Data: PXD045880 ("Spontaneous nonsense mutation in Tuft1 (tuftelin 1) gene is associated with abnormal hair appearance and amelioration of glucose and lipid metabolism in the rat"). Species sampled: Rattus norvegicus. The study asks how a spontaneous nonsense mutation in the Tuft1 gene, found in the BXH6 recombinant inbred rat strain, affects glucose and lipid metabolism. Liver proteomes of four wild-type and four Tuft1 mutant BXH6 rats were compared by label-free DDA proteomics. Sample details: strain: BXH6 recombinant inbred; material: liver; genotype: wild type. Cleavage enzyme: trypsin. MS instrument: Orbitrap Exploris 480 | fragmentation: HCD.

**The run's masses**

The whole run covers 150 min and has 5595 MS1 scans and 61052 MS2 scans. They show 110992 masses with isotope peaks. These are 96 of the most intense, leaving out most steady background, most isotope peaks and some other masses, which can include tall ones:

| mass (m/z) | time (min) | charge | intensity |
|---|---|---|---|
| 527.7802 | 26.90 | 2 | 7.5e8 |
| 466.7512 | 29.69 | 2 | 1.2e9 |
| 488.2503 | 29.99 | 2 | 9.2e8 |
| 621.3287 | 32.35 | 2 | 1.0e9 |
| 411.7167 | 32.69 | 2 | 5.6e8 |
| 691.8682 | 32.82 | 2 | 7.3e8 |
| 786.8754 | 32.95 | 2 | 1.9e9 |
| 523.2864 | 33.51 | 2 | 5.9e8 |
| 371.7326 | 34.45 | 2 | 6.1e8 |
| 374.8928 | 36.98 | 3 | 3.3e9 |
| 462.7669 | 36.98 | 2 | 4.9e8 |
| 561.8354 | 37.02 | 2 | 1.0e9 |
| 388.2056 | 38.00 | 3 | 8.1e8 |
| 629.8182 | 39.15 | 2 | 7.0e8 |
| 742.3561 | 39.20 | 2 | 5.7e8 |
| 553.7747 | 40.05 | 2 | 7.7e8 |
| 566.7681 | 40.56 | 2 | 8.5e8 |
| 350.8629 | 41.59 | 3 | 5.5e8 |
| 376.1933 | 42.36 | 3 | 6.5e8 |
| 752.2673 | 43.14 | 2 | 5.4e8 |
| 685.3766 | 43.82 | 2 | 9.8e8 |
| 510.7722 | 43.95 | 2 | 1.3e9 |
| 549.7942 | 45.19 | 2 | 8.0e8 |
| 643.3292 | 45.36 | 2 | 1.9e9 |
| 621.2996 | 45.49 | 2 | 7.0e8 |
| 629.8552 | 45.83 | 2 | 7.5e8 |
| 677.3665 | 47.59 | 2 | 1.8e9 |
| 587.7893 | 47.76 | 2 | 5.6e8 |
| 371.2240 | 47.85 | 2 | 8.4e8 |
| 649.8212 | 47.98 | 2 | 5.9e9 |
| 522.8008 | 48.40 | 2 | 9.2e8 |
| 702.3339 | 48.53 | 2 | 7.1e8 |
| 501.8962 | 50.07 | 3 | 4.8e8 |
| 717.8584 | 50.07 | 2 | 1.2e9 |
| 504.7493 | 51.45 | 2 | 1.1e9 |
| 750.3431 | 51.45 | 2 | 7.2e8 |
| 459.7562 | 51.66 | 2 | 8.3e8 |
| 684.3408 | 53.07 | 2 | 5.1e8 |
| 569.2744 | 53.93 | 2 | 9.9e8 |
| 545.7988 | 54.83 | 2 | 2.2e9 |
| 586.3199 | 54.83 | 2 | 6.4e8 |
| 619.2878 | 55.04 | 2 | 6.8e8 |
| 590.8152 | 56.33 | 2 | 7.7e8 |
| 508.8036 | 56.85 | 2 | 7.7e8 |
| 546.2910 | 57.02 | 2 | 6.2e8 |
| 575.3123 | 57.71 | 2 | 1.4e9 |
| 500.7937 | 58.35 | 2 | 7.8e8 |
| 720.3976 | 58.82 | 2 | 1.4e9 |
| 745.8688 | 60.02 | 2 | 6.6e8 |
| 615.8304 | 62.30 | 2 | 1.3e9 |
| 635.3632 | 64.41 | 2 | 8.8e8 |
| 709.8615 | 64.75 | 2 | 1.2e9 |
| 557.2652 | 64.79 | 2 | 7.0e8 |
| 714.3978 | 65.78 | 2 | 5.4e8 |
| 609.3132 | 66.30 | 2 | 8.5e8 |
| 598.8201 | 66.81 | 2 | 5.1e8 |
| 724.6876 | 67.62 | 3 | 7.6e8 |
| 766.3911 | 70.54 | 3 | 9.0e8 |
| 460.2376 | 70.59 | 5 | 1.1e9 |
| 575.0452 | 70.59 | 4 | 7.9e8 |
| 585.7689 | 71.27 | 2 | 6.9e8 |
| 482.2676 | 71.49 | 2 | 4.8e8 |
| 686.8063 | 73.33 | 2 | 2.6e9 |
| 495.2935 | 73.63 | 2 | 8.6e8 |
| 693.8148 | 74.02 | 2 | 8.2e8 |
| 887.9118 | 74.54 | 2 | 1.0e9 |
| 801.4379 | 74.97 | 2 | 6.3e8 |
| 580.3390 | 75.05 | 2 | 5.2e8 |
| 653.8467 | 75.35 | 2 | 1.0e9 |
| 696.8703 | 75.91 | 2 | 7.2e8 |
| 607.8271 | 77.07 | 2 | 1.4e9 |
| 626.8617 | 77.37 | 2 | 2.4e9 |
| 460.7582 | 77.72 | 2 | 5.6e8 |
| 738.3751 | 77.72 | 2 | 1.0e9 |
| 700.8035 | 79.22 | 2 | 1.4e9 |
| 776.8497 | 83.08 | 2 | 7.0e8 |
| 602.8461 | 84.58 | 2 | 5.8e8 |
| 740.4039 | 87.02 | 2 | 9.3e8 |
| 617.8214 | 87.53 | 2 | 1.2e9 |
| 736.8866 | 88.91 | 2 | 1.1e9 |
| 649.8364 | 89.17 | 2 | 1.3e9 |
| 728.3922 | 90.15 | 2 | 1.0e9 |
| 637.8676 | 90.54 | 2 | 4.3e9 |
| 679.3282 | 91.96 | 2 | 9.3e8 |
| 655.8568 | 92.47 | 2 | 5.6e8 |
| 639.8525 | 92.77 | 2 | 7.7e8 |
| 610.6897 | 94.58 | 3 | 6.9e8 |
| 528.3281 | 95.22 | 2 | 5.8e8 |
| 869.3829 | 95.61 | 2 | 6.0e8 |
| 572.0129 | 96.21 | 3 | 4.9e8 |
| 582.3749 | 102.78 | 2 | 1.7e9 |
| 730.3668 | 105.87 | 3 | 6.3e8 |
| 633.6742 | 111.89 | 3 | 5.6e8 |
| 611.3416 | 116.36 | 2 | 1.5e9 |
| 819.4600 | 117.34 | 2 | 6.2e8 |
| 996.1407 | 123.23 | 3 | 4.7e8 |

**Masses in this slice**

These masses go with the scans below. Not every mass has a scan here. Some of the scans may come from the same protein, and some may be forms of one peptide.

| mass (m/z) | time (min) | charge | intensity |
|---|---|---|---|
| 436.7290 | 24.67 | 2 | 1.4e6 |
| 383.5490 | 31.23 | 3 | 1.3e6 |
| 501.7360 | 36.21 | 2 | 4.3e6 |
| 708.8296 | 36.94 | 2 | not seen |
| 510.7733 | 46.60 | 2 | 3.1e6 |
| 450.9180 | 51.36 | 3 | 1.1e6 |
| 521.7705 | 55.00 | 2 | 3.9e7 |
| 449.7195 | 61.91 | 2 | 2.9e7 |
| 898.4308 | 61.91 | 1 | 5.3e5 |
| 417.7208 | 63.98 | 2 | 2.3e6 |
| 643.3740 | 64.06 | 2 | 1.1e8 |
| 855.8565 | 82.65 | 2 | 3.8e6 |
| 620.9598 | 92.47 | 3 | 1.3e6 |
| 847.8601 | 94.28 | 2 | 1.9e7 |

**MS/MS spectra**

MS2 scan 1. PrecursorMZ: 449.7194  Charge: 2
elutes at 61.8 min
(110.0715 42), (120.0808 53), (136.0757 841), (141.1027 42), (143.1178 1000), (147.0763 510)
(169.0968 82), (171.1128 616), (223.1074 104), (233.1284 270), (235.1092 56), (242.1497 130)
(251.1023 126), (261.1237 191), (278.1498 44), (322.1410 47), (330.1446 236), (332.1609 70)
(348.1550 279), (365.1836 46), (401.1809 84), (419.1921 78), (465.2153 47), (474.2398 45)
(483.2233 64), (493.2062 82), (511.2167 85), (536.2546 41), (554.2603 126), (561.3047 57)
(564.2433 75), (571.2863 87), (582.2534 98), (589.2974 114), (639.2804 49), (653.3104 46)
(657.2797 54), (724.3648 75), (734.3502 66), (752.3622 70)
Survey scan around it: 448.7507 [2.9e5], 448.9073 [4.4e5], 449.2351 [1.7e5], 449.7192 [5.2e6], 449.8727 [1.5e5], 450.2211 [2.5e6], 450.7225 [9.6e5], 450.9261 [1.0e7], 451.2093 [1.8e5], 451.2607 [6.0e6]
Marked peaks:
143.1178	a2
136.0757	Imm-Y
171.1128	b2
147.0763	y2
348.1550	internal-PYS
233.1284	internal-PY-CO
330.1446	internal-PYS-H2O
261.1237	internal-PY
242.1497	b3
251.1023	internal-YS
589.2974	b6
223.1074	internal-YS-CO
582.2534	internal-PYSYA
571.2863	b6-H2O
511.2167	internal-PYSY
169.0968	internal-AP
419.1921	internal-APYS
724.3648	a7
332.1609	internal-APY
752.3622	b7
734.3502	b7-H2O
561.3047	a6
235.1092	internal-YA
639.2804	y6-H2O
322.1410	internal-SYA
141.1027	internal-AP-CO
Rank 1: GIAPYSYAG (prob. 0.99)

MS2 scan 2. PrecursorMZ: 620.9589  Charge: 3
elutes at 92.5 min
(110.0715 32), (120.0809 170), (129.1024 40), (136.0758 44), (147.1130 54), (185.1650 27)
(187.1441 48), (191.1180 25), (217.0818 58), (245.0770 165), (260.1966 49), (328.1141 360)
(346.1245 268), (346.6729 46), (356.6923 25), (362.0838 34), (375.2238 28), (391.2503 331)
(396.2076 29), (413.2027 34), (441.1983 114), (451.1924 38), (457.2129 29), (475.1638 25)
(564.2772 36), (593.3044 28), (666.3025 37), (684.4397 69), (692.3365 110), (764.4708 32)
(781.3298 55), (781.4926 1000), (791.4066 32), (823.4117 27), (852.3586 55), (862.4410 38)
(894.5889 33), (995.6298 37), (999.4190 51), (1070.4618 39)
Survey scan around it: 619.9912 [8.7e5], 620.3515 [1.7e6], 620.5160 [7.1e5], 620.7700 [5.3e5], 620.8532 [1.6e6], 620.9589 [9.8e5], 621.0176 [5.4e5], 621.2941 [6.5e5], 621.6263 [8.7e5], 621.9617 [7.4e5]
Marked peaks:
120.0809	Imm-F
692.3365	b6
852.3586	y8
781.3298	y7
147.1130	y1
999.4190	y9
260.1966	y2
346.6729	b6(2+)
129.1024	y1-H2O
1070.4618	y10
862.4410	b8
451.1924	b4
666.3025	y6
564.2772	b5
110.0715	Imm-H
791.4066	b7
396.2076	b7(2+)
375.2238	y3
Rank 1: HSPELQVAFADC(mmts)AADIK (prob. 0.99)
Probable co-eluting peptide: DETIPPVSLLR (2+), giving b2 245.0770, b3 346.1245, y6 684.4397, y7 781.4926, y9 995.6298

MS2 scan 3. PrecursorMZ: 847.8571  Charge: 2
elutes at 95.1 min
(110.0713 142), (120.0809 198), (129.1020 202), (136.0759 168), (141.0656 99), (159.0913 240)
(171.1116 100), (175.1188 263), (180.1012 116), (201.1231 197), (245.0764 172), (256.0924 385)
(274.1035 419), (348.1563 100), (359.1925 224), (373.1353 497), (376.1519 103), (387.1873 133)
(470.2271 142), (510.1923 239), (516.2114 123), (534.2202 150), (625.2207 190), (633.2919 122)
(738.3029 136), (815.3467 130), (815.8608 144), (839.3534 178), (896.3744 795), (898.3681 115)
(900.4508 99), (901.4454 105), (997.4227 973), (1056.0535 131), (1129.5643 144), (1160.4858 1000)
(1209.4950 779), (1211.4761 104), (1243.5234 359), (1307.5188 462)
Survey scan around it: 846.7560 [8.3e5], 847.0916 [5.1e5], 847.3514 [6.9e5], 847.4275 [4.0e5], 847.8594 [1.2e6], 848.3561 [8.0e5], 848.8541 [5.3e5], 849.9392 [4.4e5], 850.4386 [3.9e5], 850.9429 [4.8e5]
Marked peaks:
1160.4858	y9
997.4227	y8
896.3744	y7
1307.5188	y10
274.1035	b3
256.0924	b3-H2O
1243.5234	y10-CH4SO
175.1188	y1
159.0913	Imm-W
510.1923	y3
359.1925	a4
625.2207	y4
839.3534	y6
136.0759	Imm-Y
534.2202	b5
470.2271	b5-CH4SO
738.3029	y5
387.1873	b4
516.2114	b5-H2O
633.2919	b6-CH4SO
376.1519	internal-DIM(ox)
141.0656	b2-H2O
Rank 1: GTDIM(ox)YTGTLDC(mmts)WR via the M+1 peak (prob. 0.90)

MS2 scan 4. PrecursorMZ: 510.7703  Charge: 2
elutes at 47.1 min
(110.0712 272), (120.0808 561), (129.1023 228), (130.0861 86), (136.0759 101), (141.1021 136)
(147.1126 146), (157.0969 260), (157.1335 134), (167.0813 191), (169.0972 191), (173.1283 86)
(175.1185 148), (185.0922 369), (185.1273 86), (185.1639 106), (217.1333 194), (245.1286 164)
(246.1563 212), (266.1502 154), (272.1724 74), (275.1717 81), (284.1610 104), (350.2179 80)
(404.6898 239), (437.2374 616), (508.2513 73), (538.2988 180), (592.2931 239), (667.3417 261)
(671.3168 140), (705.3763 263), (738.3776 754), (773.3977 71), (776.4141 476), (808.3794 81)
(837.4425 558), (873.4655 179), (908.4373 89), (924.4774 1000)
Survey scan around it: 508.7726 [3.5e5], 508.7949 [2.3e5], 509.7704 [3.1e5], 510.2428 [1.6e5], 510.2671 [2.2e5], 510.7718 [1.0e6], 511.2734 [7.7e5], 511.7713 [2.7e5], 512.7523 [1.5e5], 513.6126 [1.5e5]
Marked peaks:
437.2374	y8(2+)
120.0808	Imm-F
776.4141	y7
705.3763	y6
592.2931	y5
129.1023	y1-H2O
217.1333	a2
873.4655	y8
245.1286	b2
147.1126	y1
130.0861	y1-NH3
275.1717	y2
Rank 1: FPALTSEQK (prob. 0.99)

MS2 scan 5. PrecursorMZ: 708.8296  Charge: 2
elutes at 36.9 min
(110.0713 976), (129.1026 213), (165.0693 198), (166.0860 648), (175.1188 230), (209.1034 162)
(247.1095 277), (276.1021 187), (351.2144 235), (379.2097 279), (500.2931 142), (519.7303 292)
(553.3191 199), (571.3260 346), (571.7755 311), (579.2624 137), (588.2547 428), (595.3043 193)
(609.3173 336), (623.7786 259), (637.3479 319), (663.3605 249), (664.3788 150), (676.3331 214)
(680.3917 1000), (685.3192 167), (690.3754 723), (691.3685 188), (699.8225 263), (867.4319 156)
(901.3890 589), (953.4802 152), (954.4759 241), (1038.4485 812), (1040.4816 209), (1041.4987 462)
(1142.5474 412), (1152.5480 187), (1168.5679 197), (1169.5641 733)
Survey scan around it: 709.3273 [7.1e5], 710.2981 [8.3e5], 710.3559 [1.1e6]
Marked peaks:
110.0713	Imm-H
1038.4485	y8
901.3890	y7
588.2547	y9(2+)
519.7303	y8(2+)
379.2097	b4
699.8225	precursor-H2O(2+)
623.7786	y10(2+)
351.2144	a4
175.1188	y1
685.3192	y5
579.2624	y9-H2O(2+)
Rank 1: AVAHHTDC(mmts)TFIR (prob. 0.99)

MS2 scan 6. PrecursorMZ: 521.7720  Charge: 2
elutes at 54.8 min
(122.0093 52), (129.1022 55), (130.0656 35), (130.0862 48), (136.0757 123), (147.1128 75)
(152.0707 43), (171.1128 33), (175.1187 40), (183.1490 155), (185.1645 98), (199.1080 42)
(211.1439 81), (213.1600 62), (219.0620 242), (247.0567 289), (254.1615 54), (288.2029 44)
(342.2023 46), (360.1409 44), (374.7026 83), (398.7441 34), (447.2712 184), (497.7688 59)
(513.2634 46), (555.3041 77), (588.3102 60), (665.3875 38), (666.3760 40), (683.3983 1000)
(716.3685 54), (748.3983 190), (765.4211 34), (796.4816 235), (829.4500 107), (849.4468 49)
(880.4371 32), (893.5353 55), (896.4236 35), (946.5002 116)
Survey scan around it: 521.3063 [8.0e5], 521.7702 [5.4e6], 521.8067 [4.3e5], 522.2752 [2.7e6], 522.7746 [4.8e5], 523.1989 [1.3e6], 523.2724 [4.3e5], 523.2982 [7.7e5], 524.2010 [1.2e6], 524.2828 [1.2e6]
Marked peaks:
683.3983	y5
247.0567	b2
219.0620	a2
796.4816	y6
447.2712	y7(2+)
183.1490	internal-PL-CO
211.1439	internal-PL
147.1128	y1
129.1022	y1-H2O
893.5353	y7
254.1615	internal-PR
122.0093	a1
130.0862	y1-NH3
342.2023	y5(2+)
360.1409	b3
666.3760	y5-NH3
896.4236	b7
398.7441	y6(2+)
Rank 1: C(mmts)PLPRPWK (prob. 0.99)

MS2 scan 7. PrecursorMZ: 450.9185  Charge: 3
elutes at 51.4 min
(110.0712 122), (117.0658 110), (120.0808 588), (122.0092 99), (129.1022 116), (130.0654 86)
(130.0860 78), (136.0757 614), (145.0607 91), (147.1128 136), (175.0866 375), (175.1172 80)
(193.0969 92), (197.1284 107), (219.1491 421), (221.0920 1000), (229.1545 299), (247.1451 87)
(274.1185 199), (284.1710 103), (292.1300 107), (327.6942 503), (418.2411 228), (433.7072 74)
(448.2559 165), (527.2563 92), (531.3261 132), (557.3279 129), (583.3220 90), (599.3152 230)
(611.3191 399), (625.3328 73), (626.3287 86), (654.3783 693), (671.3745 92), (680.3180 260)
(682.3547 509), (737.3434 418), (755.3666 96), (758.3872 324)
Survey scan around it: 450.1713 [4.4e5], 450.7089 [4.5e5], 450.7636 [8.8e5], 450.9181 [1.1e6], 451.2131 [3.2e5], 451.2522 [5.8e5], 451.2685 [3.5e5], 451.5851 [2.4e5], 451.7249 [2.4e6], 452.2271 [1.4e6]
Marked peaks:
147.1128	y1
110.0712	Imm-H
129.1022	y1-H2O
284.1710	y2
755.3666	y6
527.2563	y4
626.3287	y5
130.0860	y1-NH3
433.7072	y7-NH3(2+)
Rank 1: QLLLQEVENHK (prob. 0.90)

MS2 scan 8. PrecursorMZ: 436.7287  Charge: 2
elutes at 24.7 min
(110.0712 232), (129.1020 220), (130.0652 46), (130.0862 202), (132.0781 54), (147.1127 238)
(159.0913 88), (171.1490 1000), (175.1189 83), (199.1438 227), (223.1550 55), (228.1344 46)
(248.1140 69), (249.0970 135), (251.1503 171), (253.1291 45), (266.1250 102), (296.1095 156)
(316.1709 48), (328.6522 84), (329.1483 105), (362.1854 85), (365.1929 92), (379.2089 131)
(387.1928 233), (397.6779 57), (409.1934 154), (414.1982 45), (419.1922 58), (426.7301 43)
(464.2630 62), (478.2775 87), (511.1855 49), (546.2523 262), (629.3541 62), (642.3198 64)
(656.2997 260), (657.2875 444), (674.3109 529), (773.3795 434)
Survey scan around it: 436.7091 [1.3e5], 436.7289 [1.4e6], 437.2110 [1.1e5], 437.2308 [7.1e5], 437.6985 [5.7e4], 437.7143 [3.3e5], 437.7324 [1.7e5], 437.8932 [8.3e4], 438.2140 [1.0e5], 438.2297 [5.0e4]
Marked peaks:
171.1490	a2
674.3109	y5
657.2875	y5-NH3
773.3795	y6
546.2523	y4
147.1127	y1
387.1928	y6(2+)
110.0712	Imm-H
199.1438	b2
129.1020	y1-H2O
130.0862	y1-NH3
251.1503	internal-HL
296.1095	y2
409.1934	y3
379.2089	internal-QHL
329.1483	y5-NH3(2+)
266.1250	internal-QH
365.1929	internal-VQH
478.2775	internal-VQHL
464.2630	b4
223.1550	internal-HL-CO
228.1344	internal-VQ
Rank 1: VVQHLC(mmts)K (prob. 0.99)

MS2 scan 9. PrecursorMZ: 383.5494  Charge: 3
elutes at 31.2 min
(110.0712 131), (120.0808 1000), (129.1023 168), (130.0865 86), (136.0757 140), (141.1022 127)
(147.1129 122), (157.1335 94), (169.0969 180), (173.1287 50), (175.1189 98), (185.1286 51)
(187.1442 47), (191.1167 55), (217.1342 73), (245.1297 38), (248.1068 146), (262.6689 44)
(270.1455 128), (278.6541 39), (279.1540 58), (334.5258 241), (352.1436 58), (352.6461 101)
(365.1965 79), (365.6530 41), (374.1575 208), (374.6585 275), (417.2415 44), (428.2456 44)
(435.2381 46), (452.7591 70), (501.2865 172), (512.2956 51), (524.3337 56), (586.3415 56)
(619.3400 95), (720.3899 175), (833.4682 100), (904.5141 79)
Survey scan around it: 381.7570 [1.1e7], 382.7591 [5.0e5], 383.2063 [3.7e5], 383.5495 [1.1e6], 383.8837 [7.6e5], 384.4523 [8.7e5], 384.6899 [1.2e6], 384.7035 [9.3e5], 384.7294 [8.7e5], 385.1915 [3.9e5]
Relative to scan 4, the neutral mass is about 128.10 Da heavier. Shared peaks include scan 4's b2 and y1. Moved by the same mass, divided by the ion's charge: scan 4's y5 to 720.3899 (y6 here), y6 to 833.4682 (y7 here), y7 to 904.5141 (y8 here), y8(2+) to 501.2865 (y9(2+) here).
Marked peaks:
120.0808	Imm-F
334.5258	y9(3+)
169.0969	internal-PA
720.3899	y6
501.2865	y9(2+)
129.1023	y1-H2O
141.1022	internal-PA-CO
147.1129	y1
833.4682	y7
619.3400	y5
157.1335	internal-AL-CO
130.0865	y1-NH3
904.5141	y8
217.1342	a2
452.7591	y8(2+)
185.1286	internal-AL
417.2415	y7(2+)
245.1297	b2
Rank 1: FPALTSEQKK (prob. 0.99)

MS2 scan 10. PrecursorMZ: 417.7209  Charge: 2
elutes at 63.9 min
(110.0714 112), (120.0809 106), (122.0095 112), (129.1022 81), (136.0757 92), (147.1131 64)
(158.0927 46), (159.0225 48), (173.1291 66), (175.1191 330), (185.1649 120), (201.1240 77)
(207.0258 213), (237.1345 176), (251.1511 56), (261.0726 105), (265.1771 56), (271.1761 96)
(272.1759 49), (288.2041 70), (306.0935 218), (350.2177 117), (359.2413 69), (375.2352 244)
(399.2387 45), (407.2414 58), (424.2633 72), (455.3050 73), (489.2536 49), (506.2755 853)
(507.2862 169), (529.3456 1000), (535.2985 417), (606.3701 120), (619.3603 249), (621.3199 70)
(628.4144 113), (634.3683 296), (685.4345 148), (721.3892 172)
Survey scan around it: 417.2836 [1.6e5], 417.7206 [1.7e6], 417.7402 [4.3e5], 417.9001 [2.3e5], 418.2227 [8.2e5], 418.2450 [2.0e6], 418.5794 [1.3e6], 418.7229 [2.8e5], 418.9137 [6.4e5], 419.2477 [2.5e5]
Marked peaks:
529.3456	y5
175.1191	y1
306.0935	b3
207.0258	b2
685.4345	y7
628.4144	y6
122.0095	a1
271.1761	y2-NH3
288.2041	y2
359.2413	y3
265.1771	y5(2+)
158.0927	y1-NH3
399.2387	y4-NH3
Rank 1: C(mmts)GVLGALR (prob. 0.99)
Probable co-eluting peptide: VHIGQVIMSIR (3+), giving b2 237.1345, b3 350.2177, y3 375.2352, b4 407.2414, y4 506.2755, b5 535.2985, y5 619.3603, b6 634.3683

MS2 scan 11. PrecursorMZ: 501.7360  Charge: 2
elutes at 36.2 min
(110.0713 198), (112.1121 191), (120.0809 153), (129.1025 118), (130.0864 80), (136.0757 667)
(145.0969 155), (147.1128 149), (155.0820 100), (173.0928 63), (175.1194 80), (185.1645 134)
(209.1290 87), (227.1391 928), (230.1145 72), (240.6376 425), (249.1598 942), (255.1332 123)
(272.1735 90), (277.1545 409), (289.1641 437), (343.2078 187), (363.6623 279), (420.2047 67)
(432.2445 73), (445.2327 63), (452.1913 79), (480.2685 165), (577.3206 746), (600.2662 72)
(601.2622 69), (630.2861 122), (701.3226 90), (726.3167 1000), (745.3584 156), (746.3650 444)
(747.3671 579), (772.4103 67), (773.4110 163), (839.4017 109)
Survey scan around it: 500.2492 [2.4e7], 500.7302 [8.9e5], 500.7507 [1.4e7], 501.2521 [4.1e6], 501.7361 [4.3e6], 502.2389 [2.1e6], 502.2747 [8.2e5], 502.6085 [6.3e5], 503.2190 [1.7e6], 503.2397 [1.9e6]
Marked peaks:
726.3167	y6
249.1598	a2
577.3206	y5
136.0757	Imm-Y
289.1641	y5(2+)
240.6376	y4(2+)
277.1545	b2
363.6623	y6(2+)
110.0713	Imm-H
343.2078	y3
480.2685	y4
839.4017	y7
272.1735	y2
175.1194	y1
420.2047	y7(2+)
Rank 1: YIC(mmts)PHAPR (prob. 0.99)

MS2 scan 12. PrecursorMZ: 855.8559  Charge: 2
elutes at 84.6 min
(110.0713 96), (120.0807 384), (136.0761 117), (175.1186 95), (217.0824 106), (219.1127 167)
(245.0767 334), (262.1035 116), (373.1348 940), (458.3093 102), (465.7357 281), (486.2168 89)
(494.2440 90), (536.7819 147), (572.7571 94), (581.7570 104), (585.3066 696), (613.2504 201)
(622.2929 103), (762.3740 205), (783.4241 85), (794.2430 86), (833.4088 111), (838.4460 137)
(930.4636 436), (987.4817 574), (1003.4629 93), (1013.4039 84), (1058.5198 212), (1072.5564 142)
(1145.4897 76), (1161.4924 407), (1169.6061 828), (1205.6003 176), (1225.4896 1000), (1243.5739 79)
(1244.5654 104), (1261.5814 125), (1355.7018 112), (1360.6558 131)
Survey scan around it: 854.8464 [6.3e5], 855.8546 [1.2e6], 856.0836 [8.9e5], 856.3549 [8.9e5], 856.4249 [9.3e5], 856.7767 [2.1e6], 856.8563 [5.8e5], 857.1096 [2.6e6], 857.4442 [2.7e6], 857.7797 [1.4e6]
Marked peaks:
1225.4896	y11
373.1348	b3
1161.4924	y11-CH4SO
245.0767	b2
613.2504	y11(2+)
217.0824	a2
486.2168	b4
1013.4039	y9
Rank 1: DEQIPDGM(ox)C(mmts)IDVEGK (prob. 0.90)

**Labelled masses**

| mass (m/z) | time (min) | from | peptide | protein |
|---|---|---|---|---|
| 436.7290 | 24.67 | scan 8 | VVQHLC(mmts)K | Them6 |
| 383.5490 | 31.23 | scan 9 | FPALTSEQKK | Aldob |
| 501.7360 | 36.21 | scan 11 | YIC(mmts)PHAPR | Lypla2 |
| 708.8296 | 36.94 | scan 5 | AVAHHTDC(mmts)TFIR | Psmc5 |
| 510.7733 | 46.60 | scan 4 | FPALTSEQK | Aldob |
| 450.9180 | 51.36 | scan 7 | QLLLQEVENHK | Bnip1 |
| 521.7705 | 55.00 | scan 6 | C(mmts)PLPRPWK | Aldob |
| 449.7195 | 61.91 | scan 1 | GIAPYSYAG | Rgn |
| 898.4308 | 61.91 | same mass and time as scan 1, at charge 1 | GIAPYSYAG | Rgn |
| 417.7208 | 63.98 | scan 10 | C(mmts)GVLGALR | Them6 |
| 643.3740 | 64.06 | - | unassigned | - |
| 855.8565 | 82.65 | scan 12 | DEQIPDGM(ox)C(mmts)IDVEGK | Rgn |
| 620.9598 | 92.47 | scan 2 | HSPELQVAFADC(mmts)AADIK | Ptcd3 |
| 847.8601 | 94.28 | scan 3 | GTDIM(ox)YTGTLDC(mmts)WR via the M+1 peak | Slc25a5 |

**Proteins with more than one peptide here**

- Scans 1 and 12: 2 peptides of Regucalcin (Rgn, Q03336). These scans cover residues 199-213 and 291-299 of its 299 residues.
- Scans 4, 6 and 9: 3 peptides of Fructose-bisphosphate aldolase B (Aldob, P00884). These scans cover residues 5-14 and 290-297 of its 364 residues.
- Scans 8 and 10: 2 peptides of Protein THEM6 (Them6, Q5XIE1). These scans cover residues 85-92 and 163-169 of its 207 residues.